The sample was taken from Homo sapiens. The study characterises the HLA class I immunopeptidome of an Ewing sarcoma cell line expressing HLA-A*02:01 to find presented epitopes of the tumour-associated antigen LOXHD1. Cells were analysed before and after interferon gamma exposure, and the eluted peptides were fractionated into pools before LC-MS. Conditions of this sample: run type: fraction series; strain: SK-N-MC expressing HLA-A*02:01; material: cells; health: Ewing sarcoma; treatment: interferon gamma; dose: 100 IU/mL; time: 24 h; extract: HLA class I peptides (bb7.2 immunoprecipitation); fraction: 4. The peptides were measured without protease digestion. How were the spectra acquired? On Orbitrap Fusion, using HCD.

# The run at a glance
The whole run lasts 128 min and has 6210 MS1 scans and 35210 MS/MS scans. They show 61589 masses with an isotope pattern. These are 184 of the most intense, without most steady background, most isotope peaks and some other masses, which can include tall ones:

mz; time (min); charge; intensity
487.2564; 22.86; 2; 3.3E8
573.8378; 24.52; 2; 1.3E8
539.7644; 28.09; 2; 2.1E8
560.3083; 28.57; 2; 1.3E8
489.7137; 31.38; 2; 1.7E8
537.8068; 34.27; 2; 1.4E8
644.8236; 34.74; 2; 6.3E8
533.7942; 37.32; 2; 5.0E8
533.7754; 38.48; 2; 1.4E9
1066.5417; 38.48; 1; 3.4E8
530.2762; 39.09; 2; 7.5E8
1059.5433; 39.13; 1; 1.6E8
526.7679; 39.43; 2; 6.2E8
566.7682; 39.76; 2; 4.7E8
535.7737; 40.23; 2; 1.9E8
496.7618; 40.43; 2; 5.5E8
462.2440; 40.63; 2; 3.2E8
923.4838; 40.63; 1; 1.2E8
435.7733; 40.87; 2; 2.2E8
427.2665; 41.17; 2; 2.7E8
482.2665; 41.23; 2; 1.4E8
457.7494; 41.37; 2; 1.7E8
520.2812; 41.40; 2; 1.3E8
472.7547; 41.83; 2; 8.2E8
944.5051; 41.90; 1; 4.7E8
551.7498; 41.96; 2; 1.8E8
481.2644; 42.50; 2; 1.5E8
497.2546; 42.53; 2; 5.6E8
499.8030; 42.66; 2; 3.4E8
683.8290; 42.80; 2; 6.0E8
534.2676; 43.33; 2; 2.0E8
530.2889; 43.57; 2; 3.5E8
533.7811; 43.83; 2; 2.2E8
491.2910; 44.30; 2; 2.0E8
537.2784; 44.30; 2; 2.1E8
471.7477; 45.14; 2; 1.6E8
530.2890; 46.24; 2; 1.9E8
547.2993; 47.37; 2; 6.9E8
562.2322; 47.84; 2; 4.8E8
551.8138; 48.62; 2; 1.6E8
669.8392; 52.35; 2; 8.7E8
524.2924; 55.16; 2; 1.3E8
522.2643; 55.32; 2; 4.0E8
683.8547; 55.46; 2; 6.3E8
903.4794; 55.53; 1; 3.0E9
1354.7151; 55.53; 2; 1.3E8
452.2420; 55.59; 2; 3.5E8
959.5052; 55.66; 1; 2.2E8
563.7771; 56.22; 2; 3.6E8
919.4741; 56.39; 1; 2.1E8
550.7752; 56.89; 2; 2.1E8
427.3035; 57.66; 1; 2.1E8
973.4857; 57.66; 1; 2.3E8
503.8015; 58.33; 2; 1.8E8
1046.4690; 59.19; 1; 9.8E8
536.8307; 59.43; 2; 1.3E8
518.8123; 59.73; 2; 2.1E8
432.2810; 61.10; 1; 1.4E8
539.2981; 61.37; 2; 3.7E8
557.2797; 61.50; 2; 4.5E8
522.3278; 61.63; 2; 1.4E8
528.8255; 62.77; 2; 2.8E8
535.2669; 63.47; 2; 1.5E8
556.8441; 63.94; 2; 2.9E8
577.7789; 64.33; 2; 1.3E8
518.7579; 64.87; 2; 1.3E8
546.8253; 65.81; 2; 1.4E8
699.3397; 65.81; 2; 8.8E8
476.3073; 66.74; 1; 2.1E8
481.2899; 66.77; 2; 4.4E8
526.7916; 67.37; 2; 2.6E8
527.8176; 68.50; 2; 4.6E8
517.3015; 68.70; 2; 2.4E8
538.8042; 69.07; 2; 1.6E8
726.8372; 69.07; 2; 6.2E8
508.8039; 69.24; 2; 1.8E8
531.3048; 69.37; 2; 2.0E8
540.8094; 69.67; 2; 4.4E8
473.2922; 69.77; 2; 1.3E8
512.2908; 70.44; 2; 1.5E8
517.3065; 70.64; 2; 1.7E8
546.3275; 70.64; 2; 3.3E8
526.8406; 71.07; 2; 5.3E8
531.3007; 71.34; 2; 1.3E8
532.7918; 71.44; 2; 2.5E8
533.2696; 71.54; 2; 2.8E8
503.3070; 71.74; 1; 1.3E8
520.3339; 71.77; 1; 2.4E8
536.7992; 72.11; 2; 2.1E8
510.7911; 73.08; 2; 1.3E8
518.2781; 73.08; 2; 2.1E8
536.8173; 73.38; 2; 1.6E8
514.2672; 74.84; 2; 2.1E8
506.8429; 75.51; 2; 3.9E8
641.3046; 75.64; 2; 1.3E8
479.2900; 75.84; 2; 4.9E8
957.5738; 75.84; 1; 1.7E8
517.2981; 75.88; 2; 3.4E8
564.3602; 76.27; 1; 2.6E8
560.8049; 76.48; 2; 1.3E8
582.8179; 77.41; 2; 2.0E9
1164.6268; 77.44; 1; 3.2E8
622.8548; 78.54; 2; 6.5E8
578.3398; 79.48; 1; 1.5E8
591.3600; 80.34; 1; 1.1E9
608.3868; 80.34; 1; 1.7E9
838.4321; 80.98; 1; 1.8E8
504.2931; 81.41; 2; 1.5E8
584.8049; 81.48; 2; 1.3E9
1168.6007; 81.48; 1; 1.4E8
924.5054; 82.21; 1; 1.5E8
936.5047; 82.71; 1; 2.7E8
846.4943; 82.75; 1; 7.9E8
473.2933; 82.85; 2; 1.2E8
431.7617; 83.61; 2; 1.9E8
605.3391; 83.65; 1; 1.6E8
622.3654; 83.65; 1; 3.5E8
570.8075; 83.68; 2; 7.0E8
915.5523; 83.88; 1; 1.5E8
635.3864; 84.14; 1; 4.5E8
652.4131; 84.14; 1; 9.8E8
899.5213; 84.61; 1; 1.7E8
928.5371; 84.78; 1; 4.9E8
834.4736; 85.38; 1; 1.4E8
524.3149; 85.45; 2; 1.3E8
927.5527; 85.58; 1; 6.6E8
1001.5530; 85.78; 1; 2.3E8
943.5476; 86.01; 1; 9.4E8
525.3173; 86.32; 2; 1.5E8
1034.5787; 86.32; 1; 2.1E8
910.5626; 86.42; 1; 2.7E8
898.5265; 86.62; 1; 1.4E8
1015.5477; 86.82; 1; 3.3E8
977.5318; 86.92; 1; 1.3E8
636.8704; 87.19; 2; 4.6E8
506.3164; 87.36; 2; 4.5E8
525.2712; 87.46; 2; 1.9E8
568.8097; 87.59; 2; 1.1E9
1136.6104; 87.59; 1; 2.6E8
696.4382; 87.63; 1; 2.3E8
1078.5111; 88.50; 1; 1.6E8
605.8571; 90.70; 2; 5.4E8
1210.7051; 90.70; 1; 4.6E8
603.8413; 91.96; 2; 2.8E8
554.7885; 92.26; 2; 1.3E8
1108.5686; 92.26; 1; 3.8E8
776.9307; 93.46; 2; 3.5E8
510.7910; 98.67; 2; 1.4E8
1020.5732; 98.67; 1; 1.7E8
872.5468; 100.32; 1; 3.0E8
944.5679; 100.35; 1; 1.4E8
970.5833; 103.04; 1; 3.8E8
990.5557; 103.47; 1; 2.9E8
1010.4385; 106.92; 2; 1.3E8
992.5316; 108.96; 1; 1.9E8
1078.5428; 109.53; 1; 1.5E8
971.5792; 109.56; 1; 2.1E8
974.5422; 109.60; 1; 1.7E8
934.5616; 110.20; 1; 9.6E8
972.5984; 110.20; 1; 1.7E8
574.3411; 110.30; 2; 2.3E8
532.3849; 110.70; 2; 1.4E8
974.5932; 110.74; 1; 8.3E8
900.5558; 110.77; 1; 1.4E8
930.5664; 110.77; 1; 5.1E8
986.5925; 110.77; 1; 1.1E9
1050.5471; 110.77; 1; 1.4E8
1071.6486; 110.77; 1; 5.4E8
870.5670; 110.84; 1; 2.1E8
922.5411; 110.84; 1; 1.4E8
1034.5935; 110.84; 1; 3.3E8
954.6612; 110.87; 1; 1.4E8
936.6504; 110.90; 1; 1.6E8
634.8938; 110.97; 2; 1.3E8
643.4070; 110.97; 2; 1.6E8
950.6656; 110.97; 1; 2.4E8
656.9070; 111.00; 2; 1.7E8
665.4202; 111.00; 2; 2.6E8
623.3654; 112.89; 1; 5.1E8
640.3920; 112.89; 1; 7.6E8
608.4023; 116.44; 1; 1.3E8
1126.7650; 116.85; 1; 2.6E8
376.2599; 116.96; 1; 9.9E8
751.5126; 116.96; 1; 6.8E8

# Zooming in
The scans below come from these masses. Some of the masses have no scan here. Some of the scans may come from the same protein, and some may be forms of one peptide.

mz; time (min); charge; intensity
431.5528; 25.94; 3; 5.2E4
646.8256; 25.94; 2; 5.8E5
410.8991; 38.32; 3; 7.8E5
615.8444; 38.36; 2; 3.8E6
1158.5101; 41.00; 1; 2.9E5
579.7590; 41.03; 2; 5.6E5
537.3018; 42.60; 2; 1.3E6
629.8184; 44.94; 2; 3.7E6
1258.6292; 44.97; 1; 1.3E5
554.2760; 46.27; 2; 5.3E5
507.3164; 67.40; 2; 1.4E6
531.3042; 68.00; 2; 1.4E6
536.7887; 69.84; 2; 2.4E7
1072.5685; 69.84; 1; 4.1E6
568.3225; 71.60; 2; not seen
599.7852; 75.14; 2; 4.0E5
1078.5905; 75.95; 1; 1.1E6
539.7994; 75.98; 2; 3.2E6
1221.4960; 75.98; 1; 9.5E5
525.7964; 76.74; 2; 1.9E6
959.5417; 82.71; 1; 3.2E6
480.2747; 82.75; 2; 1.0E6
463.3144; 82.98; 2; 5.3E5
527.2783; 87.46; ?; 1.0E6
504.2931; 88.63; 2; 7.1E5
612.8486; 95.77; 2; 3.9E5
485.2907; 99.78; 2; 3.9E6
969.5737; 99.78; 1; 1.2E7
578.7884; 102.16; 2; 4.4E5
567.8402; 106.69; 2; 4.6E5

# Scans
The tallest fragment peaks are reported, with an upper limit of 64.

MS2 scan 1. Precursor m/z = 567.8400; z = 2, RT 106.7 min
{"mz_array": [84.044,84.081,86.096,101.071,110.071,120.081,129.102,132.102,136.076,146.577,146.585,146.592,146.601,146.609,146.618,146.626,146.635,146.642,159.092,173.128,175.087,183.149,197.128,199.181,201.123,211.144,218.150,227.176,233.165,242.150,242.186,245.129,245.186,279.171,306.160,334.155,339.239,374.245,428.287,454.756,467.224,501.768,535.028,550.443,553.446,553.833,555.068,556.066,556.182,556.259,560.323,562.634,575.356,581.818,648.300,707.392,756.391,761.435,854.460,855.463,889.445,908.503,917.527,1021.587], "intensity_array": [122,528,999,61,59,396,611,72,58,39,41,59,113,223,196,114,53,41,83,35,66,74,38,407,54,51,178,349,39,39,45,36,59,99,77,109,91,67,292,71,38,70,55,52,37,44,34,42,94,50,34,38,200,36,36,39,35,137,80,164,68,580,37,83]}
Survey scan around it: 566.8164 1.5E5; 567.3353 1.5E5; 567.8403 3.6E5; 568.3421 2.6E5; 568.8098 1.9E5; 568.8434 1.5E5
Assigned peaks: imm(K-NH3) = 84.081, imm(L/I) = 86.096, imm(F) = 120.081, imm(W) = 159.092, int(PL-CO) = 183.149, a2 = 199.181, y2-NH3 = 201.123, int(PL) = 211.144, y2 = 218.150, b2 = 227.176, int(LK) = 242.186, int(FP) = 245.129, int(FW-CO) = 306.160, int(FW) = 334.155, int(PLK) = 339.239, b3 = 374.245, y4 = 428.287, y7(2+) = 454.756, b4 = 560.323, y5 = 575.356, b5 = 707.392, y6 = 761.435, y7 = 908.503, b7 = 917.527, y8 = 1021.587
Sequence: ILFWFPLKA
Match probability: 99%

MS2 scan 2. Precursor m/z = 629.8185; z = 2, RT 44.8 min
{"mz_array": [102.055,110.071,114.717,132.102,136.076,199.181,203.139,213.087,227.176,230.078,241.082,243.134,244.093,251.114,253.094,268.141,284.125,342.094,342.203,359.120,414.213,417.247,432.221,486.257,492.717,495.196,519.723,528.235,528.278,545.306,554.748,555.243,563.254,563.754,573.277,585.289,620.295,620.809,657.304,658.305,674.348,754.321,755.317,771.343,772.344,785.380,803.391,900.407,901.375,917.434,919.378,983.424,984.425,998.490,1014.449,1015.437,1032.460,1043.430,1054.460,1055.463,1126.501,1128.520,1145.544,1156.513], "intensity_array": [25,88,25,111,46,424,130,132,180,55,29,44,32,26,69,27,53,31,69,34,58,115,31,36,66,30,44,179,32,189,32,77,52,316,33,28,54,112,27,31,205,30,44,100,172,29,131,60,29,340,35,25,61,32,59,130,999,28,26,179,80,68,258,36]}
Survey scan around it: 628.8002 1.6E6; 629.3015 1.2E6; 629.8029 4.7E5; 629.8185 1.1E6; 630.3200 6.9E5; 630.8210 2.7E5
Assigned peaks: imm(E) = 102.055, y1 = 132.102, a2 = 199.181, b2 = 227.176, int(DN) = 230.078, y2-H2O = 243.134, int(NE) = 244.093, b3 = 342.203, int(DNE) = 359.120, y3 = 417.247, y4-NH3 = 528.278, y4 = 545.306, y9(2+) = 573.277, b5 = 585.289, p-H2O(2+) = 620.809, y5 = 674.348, y6-H2O = 785.380, y6 = 803.391, y7-NH3 = 900.407, y7 = 917.434, b8 = 998.490, y8-H2O = 1014.449, y8-NH3 = 1015.437, y8 = 1032.460, y9-NH3 = 1128.520, y9 = 1145.544
Sequence: ILDNEEQREL
Match probability: 99%
Probably co-isolated: YLHDQNPDAAL (2+, m/z 628.80): y2 = 203.139, b3 = 414.213, y5 = 486.257, b5 = 657.304, b6 = 771.343, b8 = 983.424, b9 = 1054.460

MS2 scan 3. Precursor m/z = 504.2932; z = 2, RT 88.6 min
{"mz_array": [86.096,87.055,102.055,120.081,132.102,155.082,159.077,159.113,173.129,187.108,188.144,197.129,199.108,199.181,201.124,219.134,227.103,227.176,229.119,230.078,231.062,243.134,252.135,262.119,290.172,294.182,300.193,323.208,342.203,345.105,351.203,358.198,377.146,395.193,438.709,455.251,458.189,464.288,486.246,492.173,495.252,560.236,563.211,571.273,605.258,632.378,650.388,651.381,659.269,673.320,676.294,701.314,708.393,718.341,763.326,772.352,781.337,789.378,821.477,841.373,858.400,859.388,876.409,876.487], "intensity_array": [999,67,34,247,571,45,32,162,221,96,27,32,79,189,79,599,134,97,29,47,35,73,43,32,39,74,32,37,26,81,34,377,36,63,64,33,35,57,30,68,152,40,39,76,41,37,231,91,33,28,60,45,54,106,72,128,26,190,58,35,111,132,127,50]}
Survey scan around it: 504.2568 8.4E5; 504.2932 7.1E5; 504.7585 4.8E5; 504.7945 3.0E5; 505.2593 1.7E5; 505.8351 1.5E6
Assigned peaks: imm(L/I) = 86.096, imm(E) = 102.055, y1 = 132.102, int(GP) = 155.082, a2 = 159.113, b2 = 187.108, int(PV) = 197.129, int(PE-CO) = 199.108, int(PE) = 227.103, y2-H2O = 243.134, int(GPP) = 252.135, int(PPV) = 294.182, b3 = 300.193, int(GPPV) = 351.203, y3 = 358.198, b7-H2O = 632.378, b7 = 650.388, y7 = 708.393, y8 = 821.477, b9 = 876.487
Sequence: SVLGPPVPEI
Match probability: 99%
Probably co-isolated: LLDDNFASI (2+, m/z 504.26): y2 = 219.134, b2 = 227.176, y3 = 290.172, b3 = 342.203, b5 = 571.273, b6 = 718.341, y7 = 781.337, b7 = 789.378, b8 = 876.409

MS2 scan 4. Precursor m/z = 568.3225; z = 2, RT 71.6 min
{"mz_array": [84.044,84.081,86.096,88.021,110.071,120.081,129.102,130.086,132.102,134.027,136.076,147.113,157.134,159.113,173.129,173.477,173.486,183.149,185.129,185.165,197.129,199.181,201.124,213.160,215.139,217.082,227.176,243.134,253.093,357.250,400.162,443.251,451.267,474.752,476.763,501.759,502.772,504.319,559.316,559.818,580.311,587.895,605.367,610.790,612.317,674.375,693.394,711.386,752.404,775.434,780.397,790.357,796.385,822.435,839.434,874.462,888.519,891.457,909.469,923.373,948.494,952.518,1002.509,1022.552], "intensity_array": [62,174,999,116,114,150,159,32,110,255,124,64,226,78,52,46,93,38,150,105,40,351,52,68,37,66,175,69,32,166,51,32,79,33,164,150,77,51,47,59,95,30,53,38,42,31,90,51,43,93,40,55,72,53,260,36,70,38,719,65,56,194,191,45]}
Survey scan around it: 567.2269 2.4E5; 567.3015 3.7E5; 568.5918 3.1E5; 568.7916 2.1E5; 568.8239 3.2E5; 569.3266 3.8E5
Assigned peaks: imm(E-H2O) = 84.044, imm(L/I) = 86.096, y1 = 132.102, imm(Y) = 136.076, int(IS-CO) = 173.129, a2 = 199.181, int(IS) = 201.124, int(EI-CO) = 215.139, int(SE) = 217.082, b2 = 227.176, int(EI) = 243.134, b4 = 443.251, y3 = 451.267, b8(2+) = 502.772, p-H2O(2+) = 559.316, p-H2O(2+)+i = 559.818, y4 = 580.311, y5 = 693.394, y6 = 822.435, y7-H2O = 891.457, y7 = 909.469, y8 = 1022.552
Sequence: LISEIEYRL
Match probability: 99%

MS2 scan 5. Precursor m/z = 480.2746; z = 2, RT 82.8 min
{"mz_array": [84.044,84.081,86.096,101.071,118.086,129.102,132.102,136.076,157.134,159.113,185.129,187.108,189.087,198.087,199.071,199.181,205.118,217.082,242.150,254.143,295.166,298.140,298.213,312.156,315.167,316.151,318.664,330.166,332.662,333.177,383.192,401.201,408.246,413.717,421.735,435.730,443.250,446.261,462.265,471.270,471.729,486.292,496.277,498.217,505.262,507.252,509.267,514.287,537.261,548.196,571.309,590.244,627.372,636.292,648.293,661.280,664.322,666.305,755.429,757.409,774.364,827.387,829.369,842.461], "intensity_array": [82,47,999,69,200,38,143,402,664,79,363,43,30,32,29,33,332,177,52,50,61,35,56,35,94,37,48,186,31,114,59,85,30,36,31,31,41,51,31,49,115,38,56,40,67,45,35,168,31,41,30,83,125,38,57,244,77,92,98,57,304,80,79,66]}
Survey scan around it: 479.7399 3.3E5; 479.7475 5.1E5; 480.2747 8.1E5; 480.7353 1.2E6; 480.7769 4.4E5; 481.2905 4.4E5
Assigned peaks: imm(E-H2O) = 84.044, imm(L/I) = 86.096, imm(Q) = 101.071, y1 = 118.086, a2 = 157.134, b2 = 185.129, y2-H2O = 187.108, int(SE-CO) = 189.087, int(SE-H2O) = 199.071, y2 = 205.118, int(SE) = 217.082, int(IQ) = 242.150, int(ISE-H2O) = 312.156, y3-H2O = 315.167, y3-NH3 = 316.151, int(ISE) = 330.166, y3 = 333.177, b4-H2O = 383.192, b4 = 401.201, int(ISEL) = 443.250, y4 = 446.261, p-H2O(2+) = 471.270, a5 = 486.292, b5-H2O = 496.277, b5 = 514.287, b6 = 627.372, b7 = 755.429, y7-H2O = 757.409, b8 = 842.461
Sequence: AISELIQSV
Match probability: 98%

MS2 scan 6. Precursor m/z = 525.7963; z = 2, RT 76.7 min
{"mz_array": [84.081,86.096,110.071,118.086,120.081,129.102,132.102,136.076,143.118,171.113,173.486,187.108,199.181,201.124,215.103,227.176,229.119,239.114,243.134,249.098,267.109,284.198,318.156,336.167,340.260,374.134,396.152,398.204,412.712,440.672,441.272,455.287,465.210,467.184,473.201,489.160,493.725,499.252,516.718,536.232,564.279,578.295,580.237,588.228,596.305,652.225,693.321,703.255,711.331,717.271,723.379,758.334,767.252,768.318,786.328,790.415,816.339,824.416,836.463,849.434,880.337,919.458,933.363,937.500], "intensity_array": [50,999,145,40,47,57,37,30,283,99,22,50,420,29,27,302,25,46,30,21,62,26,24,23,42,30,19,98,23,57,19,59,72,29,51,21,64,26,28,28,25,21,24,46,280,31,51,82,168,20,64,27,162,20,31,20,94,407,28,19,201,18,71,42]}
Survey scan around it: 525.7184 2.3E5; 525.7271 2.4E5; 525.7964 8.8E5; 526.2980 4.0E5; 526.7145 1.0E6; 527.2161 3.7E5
Assigned peaks: imm(L/I) = 86.096, imm(H) = 110.071, y1 = 132.102, a2 = 199.181, int(LD-CO) = 201.124, b2 = 227.176, int(LD) = 229.119, int(TH) = 239.114, y2-H2O = 243.134, int(HE-H2O) = 249.098, int(HE) = 267.109, int(PTH-H2O) = 318.156, int(PTH) = 336.167, b3 = 340.260, y3 = 398.204, y7(2+) = 412.712, b4 = 455.287, int(PTHE) = 465.210, y4 = 499.252, y5-H2O = 578.295, y5 = 596.305, y6-H2O = 693.321, y6 = 711.331, y7 = 824.416, y8 = 937.500
Sequence: LLLDPTHEL
Match probability: 99%

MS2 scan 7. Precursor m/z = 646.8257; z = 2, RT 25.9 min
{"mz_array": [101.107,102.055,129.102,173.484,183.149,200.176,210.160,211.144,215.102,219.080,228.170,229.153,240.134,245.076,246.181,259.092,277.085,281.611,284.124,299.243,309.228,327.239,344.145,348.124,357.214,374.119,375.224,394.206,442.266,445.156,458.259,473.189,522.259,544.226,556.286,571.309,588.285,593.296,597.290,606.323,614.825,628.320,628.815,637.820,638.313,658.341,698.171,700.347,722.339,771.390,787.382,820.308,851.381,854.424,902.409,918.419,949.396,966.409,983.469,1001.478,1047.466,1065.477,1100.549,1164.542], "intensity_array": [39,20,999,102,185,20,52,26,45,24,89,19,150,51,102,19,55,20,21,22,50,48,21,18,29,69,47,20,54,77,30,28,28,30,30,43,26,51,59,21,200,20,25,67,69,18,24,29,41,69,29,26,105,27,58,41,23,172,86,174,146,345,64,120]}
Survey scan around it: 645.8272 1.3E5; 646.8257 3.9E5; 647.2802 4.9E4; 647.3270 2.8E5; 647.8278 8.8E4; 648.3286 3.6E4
Assigned peaks: a1 = 101.107, imm(E) = 102.055, a2 = 200.176, b2-H2O = 210.160, b2-NH3 = 211.144, int(VD) = 215.102, int(AM(ox)) = 219.080, b2 = 228.170, y2-NH3 = 229.153, int(DE) = 245.076, y2 = 246.181, int(EE) = 259.092, int(M(ox)E) = 277.085, a3 = 299.243, b3-H2O = 309.228, b3 = 327.239, int(VDE) = 344.145, int(EAM(ox)) = 348.124, y3-H2O = 357.214, int(DEE) = 374.119, y3 = 375.224, b4 = 442.266, int(DEEA) = 445.156, y4-CH4SO = 458.259, int(VDEE) = 473.189, y4 = 522.259, b5 = 571.309, b10(2+) = 588.285, y5 = 593.296, p-CH4SO(2+) = 614.825, p-H2O(2+) = 637.820, p-NH3(2+) = 638.313, y6-CH4SO = 658.341, b6 = 700.347, y6 = 722.339, b7 = 771.390, y7-CH4SO = 787.382, y7 = 851.381, b8-CH4SO = 854.424, y8-CH4SO = 902.409, b8 = 918.419, y8 = 966.409, b9-CH4SO = 983.469, y9-CH4SO = 1001.478, b9 = 1047.466, y9 = 1065.477, y10-CH4SO = 1100.549, y10 = 1164.542
Sequence: KVVDEEAM(ox)EKV
Match probability: 99%

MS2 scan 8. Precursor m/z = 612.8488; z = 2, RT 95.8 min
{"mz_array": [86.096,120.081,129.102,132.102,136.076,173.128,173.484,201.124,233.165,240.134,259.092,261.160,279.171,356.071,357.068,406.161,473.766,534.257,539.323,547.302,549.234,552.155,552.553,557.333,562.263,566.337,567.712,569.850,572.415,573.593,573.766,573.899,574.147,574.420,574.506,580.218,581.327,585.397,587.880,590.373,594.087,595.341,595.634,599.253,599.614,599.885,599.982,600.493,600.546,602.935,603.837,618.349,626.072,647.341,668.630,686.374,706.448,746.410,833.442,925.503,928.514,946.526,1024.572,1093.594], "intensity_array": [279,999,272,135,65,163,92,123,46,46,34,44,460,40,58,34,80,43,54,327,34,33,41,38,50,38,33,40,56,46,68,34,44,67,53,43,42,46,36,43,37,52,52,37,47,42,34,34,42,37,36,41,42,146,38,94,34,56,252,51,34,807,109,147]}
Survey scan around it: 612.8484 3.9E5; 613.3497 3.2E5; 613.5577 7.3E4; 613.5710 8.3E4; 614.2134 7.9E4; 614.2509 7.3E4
Assigned peaks: imm(L/I) = 86.096, imm(F) = 120.081, y1 = 132.102, a2 = 173.128, b2 = 201.124, int(EE) = 259.092, y2-H2O = 261.160, y2 = 279.171, int(EEF) = 406.161, b8(2+) = 473.766, int(KEEF) = 534.257, y4 = 539.323, b9(2+) = 547.302, b5 = 557.333, p-H2O(2+) = 603.837, b6 = 686.374, b7 = 833.442, y7 = 925.503, b8-H2O = 928.514, b8 = 946.526, y8 = 1024.572, b9 = 1093.594
Sequence: SLVKEEFLFL
Match probability: 99%

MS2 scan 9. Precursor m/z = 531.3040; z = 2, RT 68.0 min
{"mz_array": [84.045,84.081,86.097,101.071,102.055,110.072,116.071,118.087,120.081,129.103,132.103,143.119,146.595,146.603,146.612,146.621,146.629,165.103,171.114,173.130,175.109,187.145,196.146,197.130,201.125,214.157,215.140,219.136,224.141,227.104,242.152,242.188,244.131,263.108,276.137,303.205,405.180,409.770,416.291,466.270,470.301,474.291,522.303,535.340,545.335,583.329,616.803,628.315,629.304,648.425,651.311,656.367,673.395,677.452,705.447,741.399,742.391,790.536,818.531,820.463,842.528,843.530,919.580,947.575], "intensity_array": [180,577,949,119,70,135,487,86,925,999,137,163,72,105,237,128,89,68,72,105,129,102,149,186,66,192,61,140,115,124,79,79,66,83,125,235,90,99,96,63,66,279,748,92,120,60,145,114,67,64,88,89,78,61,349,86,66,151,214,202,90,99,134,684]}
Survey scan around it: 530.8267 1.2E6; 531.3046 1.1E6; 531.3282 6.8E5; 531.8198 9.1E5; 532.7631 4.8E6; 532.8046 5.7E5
Assigned peaks: imm(E-H2O) = 84.045, imm(K-NH3) = 84.081, imm(L/I) = 86.097, a1 = 101.071, imm(E) = 102.055, y1 = 118.087, imm(F) = 120.081, y2 = 175.109, a2 = 214.157, b2-H2O = 224.141, b2 = 242.152, y3 = 303.205, int(FQE) = 405.180, y4 = 416.291, p-H2O(2+) = 522.303, y5 = 545.335, b5-H2O = 628.315, b5-NH3 = 629.304, y6-NH3 = 656.367, y6 = 673.395, b6-H2O = 741.399, y7 = 820.463
Sequence: QLFQELKGV
Match probability: 99%

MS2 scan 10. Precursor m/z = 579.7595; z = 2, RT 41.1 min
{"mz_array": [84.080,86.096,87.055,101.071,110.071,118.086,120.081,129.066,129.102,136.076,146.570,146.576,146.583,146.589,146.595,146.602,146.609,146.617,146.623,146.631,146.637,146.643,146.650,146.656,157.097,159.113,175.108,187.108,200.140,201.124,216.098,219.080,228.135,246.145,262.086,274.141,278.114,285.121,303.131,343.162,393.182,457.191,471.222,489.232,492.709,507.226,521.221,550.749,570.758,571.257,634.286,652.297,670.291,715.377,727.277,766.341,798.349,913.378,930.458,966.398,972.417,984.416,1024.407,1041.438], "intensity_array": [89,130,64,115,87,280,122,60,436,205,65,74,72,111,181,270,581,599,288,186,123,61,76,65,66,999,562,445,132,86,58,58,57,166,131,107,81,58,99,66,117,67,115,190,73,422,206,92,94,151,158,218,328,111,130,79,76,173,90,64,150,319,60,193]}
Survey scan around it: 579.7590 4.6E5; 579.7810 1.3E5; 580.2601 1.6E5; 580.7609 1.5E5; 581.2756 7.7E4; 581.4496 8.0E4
Assigned peaks: imm(N) = 87.055, imm(Q) = 101.071, y1 = 118.086, int(AG) = 129.066, imm(Y) = 136.076, y2-H2O = 157.097, a2 = 159.113, y2 = 175.108, b2 = 187.108, int(SQ) = 216.098, int(M(ox)A) = 219.080, y3-H2O = 228.135, y3 = 246.145, int(NM(ox)) = 262.086, b3 = 274.141, int(YN) = 278.114, int(SSQ-H2O) = 285.121, int(SSQ) = 303.131, b4-H2O = 343.162, y4 = 393.182, b5-H2O = 471.222, b5 = 489.232, y5 = 507.226, p-H2O(2+) = 570.758, b6-H2O = 634.286, b6 = 652.297, y6 = 670.291, b7 = 766.341, y7 = 798.349, b8 = 913.378, b9-H2O = 966.398, y9 = 972.417, b9 = 984.416, b10-NH3 = 1024.407, b10 = 1041.438
Sequence: SVSSQYNM(ox)AGV
Match probability: 99%

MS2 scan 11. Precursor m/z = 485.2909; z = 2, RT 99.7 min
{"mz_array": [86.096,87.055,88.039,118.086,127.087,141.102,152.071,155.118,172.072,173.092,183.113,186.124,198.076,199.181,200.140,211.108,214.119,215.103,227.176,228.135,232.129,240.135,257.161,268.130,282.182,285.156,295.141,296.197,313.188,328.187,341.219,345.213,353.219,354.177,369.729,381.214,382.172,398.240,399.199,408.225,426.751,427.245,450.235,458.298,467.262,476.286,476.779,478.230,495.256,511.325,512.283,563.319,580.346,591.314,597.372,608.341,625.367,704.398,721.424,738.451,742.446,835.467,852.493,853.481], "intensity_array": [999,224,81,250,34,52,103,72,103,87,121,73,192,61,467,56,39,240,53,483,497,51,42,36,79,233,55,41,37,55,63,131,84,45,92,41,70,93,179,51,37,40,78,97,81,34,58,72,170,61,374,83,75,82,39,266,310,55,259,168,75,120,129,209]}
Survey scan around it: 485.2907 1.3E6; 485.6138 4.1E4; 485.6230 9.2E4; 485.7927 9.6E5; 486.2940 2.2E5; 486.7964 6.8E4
Assigned peaks: imm(L/I) = 86.096, a1 = 87.055, y1 = 118.086, int(GN) = 172.072, int(IL-CO) = 199.181, a2 = 200.140, b2-NH3 = 211.108, y2-H2O = 214.119, y2-NH3 = 215.103, int(IL) = 227.176, b2 = 228.135, y2 = 232.129, a3 = 257.161, b3-NH3 = 268.130, b3 = 285.156, y3-NH3 = 328.187, int(NIL) = 341.219, y3 = 345.213, b4-NH3 = 382.172, int(LGNI) = 398.240, b4 = 399.199, y4 = 458.298, p-H2O(2+) = 476.286, p-NH3(2+) = 476.779, b5-NH3 = 495.256, b5 = 512.283, a6 = 597.372, b6-NH3 = 608.341, b6 = 625.367, b7-NH3 = 721.424, b7 = 738.451, y7 = 742.446, b8-NH3 = 835.467, b8 = 852.493
Sequence: NLGNILLNV
Match probability: 99%

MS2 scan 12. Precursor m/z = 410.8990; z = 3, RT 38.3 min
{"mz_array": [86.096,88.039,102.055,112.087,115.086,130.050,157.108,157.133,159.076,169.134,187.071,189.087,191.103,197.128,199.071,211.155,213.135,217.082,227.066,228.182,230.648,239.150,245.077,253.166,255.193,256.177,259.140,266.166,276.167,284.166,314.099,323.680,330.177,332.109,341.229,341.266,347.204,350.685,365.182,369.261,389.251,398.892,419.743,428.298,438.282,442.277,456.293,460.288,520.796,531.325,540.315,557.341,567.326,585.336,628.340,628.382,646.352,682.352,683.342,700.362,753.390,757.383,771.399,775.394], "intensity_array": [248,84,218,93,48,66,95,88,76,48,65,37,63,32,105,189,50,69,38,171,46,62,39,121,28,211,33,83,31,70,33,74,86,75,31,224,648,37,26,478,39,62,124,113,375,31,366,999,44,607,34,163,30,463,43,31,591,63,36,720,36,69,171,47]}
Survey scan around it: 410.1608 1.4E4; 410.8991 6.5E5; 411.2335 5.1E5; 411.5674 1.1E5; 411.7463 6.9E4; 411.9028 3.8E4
Assigned peaks: imm(L/I) = 86.096, imm(D) = 88.039, imm(E) = 102.055, imm(R-NH3) = 112.087, int(DA-CO) = 159.076, int(DA) = 187.071, int(SE-CO) = 189.087, y2 = 191.103, int(SE-H2O) = 199.071, int(SE) = 217.082, int(ED-H2O) = 227.066, a2 = 228.182, y4(2+) = 230.648, b2-NH3 = 239.150, int(ED) = 245.077, b2 = 256.177, y5(2+) = 266.166, b5-H2O(2+) = 284.166, int(SED-H2O) = 314.099, y6(2+) = 323.680, y3-NH3 = 330.177, int(SED) = 332.109, int(AIR) = 341.229, a3 = 341.266, y3 = 347.204, b6(2+) = 350.685, b3 = 369.261, a4 = 428.298, b4-H2O = 438.282, y4-H2O = 442.277, b4 = 456.293, y4 = 460.288, b9(2+) = 520.796, y5 = 531.325, a5 = 557.341, b5-H2O = 567.326, b5 = 585.336, y6-H2O = 628.340, y6 = 646.352, b6-H2O = 682.352, b6-NH3 = 683.342, b6 = 700.362, b7-H2O = 753.390, y7-H2O = 757.383, b7 = 771.399, y7 = 775.394
Sequence: RVLSEDAIRTA
Match probability: 99%

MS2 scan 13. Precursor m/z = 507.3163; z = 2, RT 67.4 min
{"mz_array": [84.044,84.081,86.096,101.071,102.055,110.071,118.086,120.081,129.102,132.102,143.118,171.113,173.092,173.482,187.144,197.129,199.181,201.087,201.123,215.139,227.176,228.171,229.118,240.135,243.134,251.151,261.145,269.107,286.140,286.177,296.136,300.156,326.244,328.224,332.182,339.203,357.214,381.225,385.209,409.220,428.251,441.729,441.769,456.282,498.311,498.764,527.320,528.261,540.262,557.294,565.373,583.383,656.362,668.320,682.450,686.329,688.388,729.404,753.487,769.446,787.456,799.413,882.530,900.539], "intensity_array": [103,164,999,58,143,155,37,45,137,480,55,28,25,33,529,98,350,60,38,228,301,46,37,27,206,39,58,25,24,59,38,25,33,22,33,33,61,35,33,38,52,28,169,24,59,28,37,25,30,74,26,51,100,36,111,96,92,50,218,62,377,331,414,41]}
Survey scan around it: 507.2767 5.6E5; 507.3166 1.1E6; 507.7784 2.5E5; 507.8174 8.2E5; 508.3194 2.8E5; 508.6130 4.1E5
Assigned peaks: imm(E-H2O) = 84.044, imm(K-NH3) = 84.081, imm(L/I) = 86.096, imm(E) = 102.055, y1 = 132.102, int(VA-CO) = 143.118, int(VA) = 171.113, int(AE-CO) = 173.092, a2 = 199.181, int(AE) = 201.087, int(EV-CO) = 201.123, b2 = 227.176, int(VK) = 228.171, int(EV) = 229.118, y2-H2O = 243.134, y2 = 261.145, int(EVA) = 300.156, b3 = 326.244, y3 = 332.182, int(VKE-H2O) = 339.203, int(VKE) = 357.214, int(KEVA) = 428.251, b8(2+) = 441.769, int(VKEV) = 456.282, p-H2O(2+) = 498.311, b5-H2O = 565.373, b5 = 583.383, b6 = 682.450, y6 = 688.388, b7 = 753.487, y7-H2O = 769.446, y7 = 787.456, b8 = 882.530, y8 = 900.539
Sequence: LLVKEVAEL
Match probability: 99%

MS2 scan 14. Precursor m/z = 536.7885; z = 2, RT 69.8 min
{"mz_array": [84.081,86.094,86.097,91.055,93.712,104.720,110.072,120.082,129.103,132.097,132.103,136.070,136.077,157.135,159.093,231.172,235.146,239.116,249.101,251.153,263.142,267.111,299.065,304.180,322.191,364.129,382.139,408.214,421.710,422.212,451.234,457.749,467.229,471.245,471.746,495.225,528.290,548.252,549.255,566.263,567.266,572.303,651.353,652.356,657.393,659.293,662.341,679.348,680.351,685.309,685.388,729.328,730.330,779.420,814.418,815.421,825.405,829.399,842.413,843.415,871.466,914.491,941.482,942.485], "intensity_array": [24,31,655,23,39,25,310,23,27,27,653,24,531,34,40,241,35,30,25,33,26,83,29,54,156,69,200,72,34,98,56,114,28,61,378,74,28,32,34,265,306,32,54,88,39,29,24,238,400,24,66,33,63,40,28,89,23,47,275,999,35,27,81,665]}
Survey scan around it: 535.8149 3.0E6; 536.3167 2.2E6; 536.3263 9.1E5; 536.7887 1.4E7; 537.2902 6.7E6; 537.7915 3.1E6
Assigned peaks: imm(L/I) = 86.097, imm(H) = 110.072, y1 = 132.103, imm(Y) = 136.077, a2 = 157.135, y2 = 231.172, int(YV-CO) = 235.146, int(HE-CO) = 239.116, int(HE-H2O) = 249.101, int(LH) = 251.153, int(YV) = 263.142, int(HE) = 267.111, b3-H2O = 304.180, b3 = 322.191, int(HED-H2O) = 364.129, int(HED) = 382.139, b7(2+) = 421.710, b4 = 451.234, b8(2+) = 471.245, int(LHED) = 495.225, b5-H2O = 548.252, b5 = 566.263, a6 = 651.353, b6 = 679.348, a7 = 814.418, b7 = 842.413, b8 = 941.482
Sequence: ALHEDIYVL
Match probability: 99%

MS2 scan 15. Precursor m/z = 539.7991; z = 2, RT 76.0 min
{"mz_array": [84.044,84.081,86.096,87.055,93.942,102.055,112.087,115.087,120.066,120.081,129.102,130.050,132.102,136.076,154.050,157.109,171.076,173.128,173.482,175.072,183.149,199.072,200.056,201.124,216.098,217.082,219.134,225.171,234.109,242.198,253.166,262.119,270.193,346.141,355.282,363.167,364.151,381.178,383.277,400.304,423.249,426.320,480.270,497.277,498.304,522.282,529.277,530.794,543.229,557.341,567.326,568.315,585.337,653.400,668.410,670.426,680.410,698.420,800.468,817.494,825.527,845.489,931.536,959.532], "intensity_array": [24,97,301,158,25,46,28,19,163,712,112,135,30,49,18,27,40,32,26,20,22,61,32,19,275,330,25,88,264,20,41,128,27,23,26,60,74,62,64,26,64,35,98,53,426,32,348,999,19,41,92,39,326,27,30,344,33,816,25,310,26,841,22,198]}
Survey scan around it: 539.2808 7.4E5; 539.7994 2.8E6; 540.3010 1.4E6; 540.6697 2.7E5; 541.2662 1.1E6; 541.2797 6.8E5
Assigned peaks: imm(L/I) = 86.096, imm(N) = 87.055, y1-H2O = 102.055, imm(R-NH3) = 112.087, y1 = 120.066, imm(F) = 120.081, int(SL-CO) = 173.128, int(SL) = 201.124, y2-H2O = 216.098, y2-NH3 = 217.082, y2 = 234.109, a2 = 242.198, b2-NH3 = 253.166, int(FN) = 262.119, b2 = 270.193, a3 = 355.282, y3-H2O = 363.167, y3-NH3 = 364.151, y3 = 381.178, b3 = 383.277, b7(2+) = 423.249, b8(2+) = 480.270, b4 = 498.304, p-H2O(2+) = 530.794, a5 = 557.341, b5-H2O = 567.326, b5-NH3 = 568.315, b5 = 585.337, a6 = 670.426, b6-H2O = 680.410, b6 = 698.420, a7 = 817.494, b7 = 845.489, a8 = 931.536, b8 = 959.532
Sequence: RIIDSLFNT
Match probability: 99%

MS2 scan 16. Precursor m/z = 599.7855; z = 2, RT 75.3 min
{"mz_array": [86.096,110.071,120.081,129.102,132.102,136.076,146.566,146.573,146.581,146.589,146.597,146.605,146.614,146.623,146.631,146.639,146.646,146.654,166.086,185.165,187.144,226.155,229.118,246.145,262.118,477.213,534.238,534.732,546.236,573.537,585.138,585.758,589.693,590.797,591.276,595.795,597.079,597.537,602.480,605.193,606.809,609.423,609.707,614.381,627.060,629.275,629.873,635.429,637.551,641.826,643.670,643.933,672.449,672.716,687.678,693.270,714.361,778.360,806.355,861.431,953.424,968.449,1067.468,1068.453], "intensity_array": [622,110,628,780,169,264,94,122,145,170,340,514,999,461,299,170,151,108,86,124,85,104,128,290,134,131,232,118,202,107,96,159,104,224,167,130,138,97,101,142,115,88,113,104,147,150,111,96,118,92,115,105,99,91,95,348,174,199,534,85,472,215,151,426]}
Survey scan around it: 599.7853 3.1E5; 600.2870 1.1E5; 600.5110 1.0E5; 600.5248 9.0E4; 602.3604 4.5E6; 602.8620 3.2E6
Assigned peaks: imm(L/I) = 86.096, imm(F) = 120.081, y1 = 132.102, y2-NH3 = 229.118, y2 = 246.145, b7(2+) = 477.213, b8(2+) = 534.238, b4 = 546.236, p-NH3(2+) = 591.276, b5-CH4SO = 629.275, b5 = 693.270, a6 = 778.360, b6 = 806.355, b7 = 953.424, b8 = 1067.468
Sequence: RMEEM(ox)IFNL
Match probability: 95%

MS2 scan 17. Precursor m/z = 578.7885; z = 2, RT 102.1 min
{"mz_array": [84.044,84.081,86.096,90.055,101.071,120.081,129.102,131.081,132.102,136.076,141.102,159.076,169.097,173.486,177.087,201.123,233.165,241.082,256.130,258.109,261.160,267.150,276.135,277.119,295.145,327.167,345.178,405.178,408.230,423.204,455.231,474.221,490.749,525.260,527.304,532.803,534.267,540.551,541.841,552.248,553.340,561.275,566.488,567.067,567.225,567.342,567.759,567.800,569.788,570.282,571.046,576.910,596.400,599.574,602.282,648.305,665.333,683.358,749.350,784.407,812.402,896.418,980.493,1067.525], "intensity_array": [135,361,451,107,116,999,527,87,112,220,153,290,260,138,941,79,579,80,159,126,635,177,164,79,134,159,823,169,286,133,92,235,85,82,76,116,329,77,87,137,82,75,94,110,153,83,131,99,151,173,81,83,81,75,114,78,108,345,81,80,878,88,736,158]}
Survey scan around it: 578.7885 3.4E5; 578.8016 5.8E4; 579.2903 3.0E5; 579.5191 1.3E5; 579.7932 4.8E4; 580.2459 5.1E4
Assigned peaks: imm(E-H2O) = 84.044, imm(L/I) = 86.096, y1 = 90.055, imm(Q) = 101.071, imm(F) = 120.081, int(PA-CO) = 141.102, y2-H2O = 159.076, int(PA) = 169.097, y2 = 177.087, a2 = 233.165, int(PAS) = 256.130, int(QE) = 258.109, b2 = 261.160, int(FF-CO) = 267.150, int(FQ) = 276.135, int(FF) = 295.145, y4-H2O = 327.167, y4 = 345.178, int(FQE) = 405.178, b3 = 408.230, int(FFQ) = 423.204, y5 = 474.221, int(FFQE) = 552.248, p-H2O(2+) = 569.788, p-NH3(2+) = 570.282, y6 = 602.282, b5 = 683.358, y7 = 749.350, a6 = 784.407, b6 = 812.402, y8 = 896.418, b8 = 980.493, b9 = 1067.525
Sequence: FLFFQEPASA
Match probability: 99%

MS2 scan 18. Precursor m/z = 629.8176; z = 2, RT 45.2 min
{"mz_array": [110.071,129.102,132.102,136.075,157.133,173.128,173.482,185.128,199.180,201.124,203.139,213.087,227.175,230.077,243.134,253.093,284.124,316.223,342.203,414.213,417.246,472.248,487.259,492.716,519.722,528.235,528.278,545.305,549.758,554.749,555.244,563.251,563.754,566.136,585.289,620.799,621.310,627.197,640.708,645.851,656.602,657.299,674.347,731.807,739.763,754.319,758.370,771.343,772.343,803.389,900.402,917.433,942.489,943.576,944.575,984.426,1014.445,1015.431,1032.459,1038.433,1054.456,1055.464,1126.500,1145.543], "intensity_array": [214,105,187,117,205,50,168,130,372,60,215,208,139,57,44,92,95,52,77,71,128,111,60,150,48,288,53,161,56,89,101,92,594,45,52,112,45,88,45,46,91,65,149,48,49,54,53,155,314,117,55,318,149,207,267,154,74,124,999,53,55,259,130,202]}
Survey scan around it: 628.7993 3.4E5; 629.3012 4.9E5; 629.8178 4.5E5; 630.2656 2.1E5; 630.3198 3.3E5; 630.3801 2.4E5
Same precursor as scan 2 and at about the same time. Recurring here: scan 2's y1, y3, y4, y5, y6, y7, y8 and y9.
Assigned peaks: y1 = 132.102, a2 = 199.180, b2 = 227.175, y2-H2O = 243.134, b3 = 342.203, y3 = 417.246, y4-NH3 = 528.278, y4 = 545.305, b5 = 585.289, p-NH3(2+) = 621.310, y5 = 674.347, y6 = 803.389, y7-NH3 = 900.402, y7 = 917.433, y8-H2O = 1014.445, y8-NH3 = 1015.431, y8 = 1032.459, y9 = 1145.543
Sequence: ILDNEEQREL
Match probability: 99%
Probably co-isolated: YLHDQNPDAAL (2+, m/z 628.80): y2 = 203.139, b3 = 414.213, b5 = 657.299, b6 = 771.343, b9 = 1054.456

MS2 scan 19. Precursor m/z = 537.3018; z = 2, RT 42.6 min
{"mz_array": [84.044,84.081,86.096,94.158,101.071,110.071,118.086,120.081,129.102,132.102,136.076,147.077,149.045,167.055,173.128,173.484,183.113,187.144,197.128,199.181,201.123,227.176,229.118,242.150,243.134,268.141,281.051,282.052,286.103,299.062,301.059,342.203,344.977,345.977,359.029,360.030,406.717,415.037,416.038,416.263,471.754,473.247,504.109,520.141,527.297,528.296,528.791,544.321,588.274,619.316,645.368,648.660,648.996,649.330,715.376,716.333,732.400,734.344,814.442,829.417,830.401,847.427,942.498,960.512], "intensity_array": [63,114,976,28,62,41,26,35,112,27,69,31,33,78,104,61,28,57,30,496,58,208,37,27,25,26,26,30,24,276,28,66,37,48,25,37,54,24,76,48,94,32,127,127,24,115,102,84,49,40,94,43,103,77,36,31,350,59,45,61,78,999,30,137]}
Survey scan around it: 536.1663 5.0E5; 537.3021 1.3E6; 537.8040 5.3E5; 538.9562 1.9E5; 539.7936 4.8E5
Assigned peaks: imm(Q-NH3) = 84.044, imm(L/I) = 86.096, imm(Q) = 101.071, y1 = 132.102, a2 = 199.181, int(LD-CO) = 201.123, b2 = 227.176, int(LD) = 229.118, y2-H2O = 242.150, y2-NH3 = 243.134, b3 = 342.203, y3 = 416.263, b8(2+) = 471.754, int(STQR) = 473.247, y4-NH3 = 527.297, p-H2O(2+) = 528.296, p-NH3(2+) = 528.791, y4 = 544.321, y5 = 645.368, y6-NH3 = 715.376, y6 = 732.400, b7 = 814.442, y7-H2O = 829.417, y7-NH3 = 830.401, y7 = 847.427, b8 = 942.498, y8 = 960.512
Sequence: LLDSTQRQL
Match probability: 99%

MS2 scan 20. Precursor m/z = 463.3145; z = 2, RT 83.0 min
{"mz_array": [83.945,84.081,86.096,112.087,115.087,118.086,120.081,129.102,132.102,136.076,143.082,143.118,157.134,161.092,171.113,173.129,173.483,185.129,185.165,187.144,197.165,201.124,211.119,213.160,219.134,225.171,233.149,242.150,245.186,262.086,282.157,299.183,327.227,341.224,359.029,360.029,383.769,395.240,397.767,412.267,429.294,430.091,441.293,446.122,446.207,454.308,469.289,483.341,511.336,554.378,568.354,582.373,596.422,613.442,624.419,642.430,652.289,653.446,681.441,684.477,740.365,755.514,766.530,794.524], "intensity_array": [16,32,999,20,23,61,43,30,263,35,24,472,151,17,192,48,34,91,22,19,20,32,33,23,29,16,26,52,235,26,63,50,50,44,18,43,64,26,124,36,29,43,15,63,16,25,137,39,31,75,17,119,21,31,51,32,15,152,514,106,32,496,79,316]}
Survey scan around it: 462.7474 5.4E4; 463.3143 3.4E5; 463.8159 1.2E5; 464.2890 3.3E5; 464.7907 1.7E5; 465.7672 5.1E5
Assigned peaks: imm(L/I) = 86.096, imm(R-NH3) = 112.087, int(AA-CO) = 115.087, y1 = 132.102, int(AA) = 143.082, a2 = 143.118, int(LA-CO) = 157.134, b2 = 171.113, int(LA) = 185.129, int(LV-CO) = 185.165, int(LV) = 213.160, b3 = 242.150, y2 = 245.186, int(AAR) = 299.183, b7(2+) = 341.224, b8(2+) = 397.767, int(LAAR) = 412.267, a5 = 441.293, p-H2O(2+) = 454.308, b5 = 469.289, a6 = 554.378, b6 = 582.373, y5 = 613.442, a7 = 653.446, b7 = 681.441, y6 = 684.477, y7 = 755.514, a8 = 766.530, b8 = 794.524
Sequence: GLAARLVLL
Match probability: 99%

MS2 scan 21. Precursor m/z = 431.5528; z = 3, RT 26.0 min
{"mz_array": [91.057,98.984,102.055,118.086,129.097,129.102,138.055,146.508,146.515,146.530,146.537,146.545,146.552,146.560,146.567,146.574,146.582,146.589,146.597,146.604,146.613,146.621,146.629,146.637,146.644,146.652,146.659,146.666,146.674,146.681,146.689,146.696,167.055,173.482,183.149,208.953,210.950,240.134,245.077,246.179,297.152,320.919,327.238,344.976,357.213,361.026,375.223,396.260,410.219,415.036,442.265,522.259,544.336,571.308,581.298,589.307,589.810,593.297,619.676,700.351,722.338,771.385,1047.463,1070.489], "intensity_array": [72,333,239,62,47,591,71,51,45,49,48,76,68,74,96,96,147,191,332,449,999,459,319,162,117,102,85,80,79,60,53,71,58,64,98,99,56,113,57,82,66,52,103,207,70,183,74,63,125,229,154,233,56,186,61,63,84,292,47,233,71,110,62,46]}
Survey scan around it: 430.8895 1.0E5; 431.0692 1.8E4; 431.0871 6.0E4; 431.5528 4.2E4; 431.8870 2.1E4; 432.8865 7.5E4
Same neutral mass as scan 7, in a different charge state and at about the same time. Recurring here: that scan's b6, b7, b9, y2, y3, y4, y5 and y6.
Assigned peaks: imm(E) = 102.055, y1 = 118.086, y2 = 246.179, y5(2+) = 297.152, b3 = 327.238, y3-H2O = 357.213, y3 = 375.223, p-CH4SO(3+) = 410.219, b4 = 442.265, y4 = 522.259, b5 = 571.308, y5 = 593.297, b6 = 700.351, y6 = 722.338, b7 = 771.385, b9 = 1047.463
Sequence: KVVDEEAM(ox)EKV
Match probability: 99%

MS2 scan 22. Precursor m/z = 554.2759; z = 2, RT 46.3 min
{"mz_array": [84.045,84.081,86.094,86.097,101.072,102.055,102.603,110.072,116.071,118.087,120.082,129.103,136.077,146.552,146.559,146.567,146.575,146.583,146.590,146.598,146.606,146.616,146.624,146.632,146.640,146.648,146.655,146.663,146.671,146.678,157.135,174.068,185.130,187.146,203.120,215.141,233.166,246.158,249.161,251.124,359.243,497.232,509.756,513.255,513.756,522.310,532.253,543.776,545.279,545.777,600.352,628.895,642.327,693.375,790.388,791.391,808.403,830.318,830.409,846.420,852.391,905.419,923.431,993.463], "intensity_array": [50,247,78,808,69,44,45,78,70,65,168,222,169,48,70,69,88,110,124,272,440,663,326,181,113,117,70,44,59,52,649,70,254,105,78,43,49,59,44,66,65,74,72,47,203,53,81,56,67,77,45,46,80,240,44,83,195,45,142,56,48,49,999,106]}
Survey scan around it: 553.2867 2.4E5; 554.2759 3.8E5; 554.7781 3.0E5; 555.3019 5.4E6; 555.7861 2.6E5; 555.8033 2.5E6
Assigned peaks: imm(L/I) = 86.097, imm(Y) = 136.077, a2 = 157.135, b2 = 185.130, y2 = 246.158, y3 = 359.243, b9(2+) = 509.756, y4 = 522.310, p-H2O(2+) = 545.279, p-H2O(2+)+i = 545.777, y6 = 693.375, y7-H2O = 790.388, y7 = 808.403, y8-H2O = 905.419, y8 = 923.431
Sequence: AIDDGNYIRA
Match probability: 99%

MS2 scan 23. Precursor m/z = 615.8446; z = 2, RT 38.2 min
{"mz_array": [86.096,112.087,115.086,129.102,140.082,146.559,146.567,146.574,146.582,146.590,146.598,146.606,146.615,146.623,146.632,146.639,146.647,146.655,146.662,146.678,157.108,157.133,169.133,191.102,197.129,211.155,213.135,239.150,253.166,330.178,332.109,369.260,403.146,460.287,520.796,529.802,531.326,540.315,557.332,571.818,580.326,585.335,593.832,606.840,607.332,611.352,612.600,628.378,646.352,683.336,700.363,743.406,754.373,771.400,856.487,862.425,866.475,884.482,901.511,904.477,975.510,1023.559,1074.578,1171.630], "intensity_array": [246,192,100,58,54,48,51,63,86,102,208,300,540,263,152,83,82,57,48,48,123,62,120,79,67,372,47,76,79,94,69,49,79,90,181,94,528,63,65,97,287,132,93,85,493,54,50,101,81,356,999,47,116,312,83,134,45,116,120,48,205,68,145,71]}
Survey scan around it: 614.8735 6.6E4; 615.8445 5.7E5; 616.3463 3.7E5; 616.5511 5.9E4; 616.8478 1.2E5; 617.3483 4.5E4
Same neutral mass as scan 12, at another charge and at about the same time. The peaks in common include scan 12's b5, b6, b7, b9(2+), y2, y4, y5 and y6.
Assigned peaks: imm(L/I) = 86.096, imm(R-NH3) = 112.087, y2 = 191.102, b2-NH3 = 239.150, y3-NH3 = 330.178, int(SED) = 332.109, b3 = 369.260, int(SEDA) = 403.146, y4 = 460.287, b9(2+) = 520.796, y5 = 531.326, b5 = 585.335, p-H2O(2+) = 606.840, p-NH3(2+) = 607.332, y6 = 646.352, b6-NH3 = 683.336, b6 = 700.363, a7 = 743.406, b7-NH3 = 754.373, b7 = 771.400, a8 = 856.487, y8 = 862.425, b8-H2O = 866.475, b8 = 884.482, y9 = 975.510, b9-NH3 = 1023.559, y10 = 1074.578
Sequence: RVLSEDAIRTA
Match probability: 99%

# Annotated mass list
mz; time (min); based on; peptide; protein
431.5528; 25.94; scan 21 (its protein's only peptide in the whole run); KVVDEEAM(ox)EKV; JMJD7 (rests on one peptide)
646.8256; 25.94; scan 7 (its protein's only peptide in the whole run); KVVDEEAM(ox)EKV; JMJD7 (rests on one peptide)
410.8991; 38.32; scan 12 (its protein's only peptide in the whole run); RVLSEDAIRTA; DTYMK (rests on one peptide)
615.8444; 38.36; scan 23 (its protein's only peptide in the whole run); RVLSEDAIRTA; DTYMK (rests on one peptide)
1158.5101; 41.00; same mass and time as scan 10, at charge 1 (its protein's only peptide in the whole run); SVSSQYNM(ox)AGV; CLNS1A (rests on one peptide)
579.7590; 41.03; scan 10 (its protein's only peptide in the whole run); SVSSQYNM(ox)AGV; CLNS1A (rests on one peptide)
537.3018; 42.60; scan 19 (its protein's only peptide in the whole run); LLDSTQRQL; ZNF229 (rests on one peptide)
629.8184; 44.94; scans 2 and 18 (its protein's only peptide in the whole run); ILDNEEQREL; TRIM22 (rests on one peptide)
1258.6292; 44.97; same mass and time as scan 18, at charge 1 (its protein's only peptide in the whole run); ILDNEEQREL; TRIM22 (rests on one peptide)
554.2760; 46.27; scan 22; AIDDGNYIRA; IFT172
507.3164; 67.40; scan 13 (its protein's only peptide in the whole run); LLVKEVAEL; UBE2F (rests on one peptide)
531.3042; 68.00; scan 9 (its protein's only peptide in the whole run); QLFQELKGV; RIC8A (rests on one peptide)
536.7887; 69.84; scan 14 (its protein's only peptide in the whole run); ALHEDIYVL; NRCAM (rests on one peptide)
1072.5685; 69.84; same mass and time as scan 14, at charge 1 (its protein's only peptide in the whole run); ALHEDIYVL; NRCAM (rests on one peptide)
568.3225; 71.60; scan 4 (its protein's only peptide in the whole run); LISEIEYRL; PALLD (rests on one peptide)
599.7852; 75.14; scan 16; RMEEM(ox)IFNL; EYA1 (or a close relative)
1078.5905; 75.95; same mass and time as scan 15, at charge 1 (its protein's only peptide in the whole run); RIIDSLFNT; UGDH (rests on one peptide)
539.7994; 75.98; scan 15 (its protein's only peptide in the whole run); RIIDSLFNT; UGDH (rests on one peptide)
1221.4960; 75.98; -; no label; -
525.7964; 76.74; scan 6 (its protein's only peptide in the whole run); LLLDPTHEL; TRERF1 (rests on one peptide)
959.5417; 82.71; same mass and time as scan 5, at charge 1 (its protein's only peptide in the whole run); AISELIQSV; SYBU (rests on one peptide)
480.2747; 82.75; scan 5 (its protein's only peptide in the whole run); AISELIQSV; SYBU (rests on one peptide)
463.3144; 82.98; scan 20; GLAARLVLL; PGAP3
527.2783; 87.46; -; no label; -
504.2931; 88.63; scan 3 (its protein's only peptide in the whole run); SVLGPPVPEI; SAP130 (rests on one peptide)
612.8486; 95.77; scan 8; SLVKEEFLFL; C3orf38
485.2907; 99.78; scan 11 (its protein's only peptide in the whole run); NLGNILLNV; NUP50 (rests on one peptide)
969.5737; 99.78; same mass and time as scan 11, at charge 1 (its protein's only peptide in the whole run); NLGNILLNV; NUP50 (rests on one peptide)
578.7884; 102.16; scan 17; FLFFQEPASA; PGAP3
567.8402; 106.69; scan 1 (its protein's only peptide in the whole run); ILFWFPLKA; ATP8A1 (rests on one peptide)

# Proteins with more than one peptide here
- Scans 17 and 20: 2 peptides of GPI-specific phospholipase A2-like PGAP3 (PGAP3, Q96FM1). These scans cover residues 3-11 and 99-108 of its 320 residues.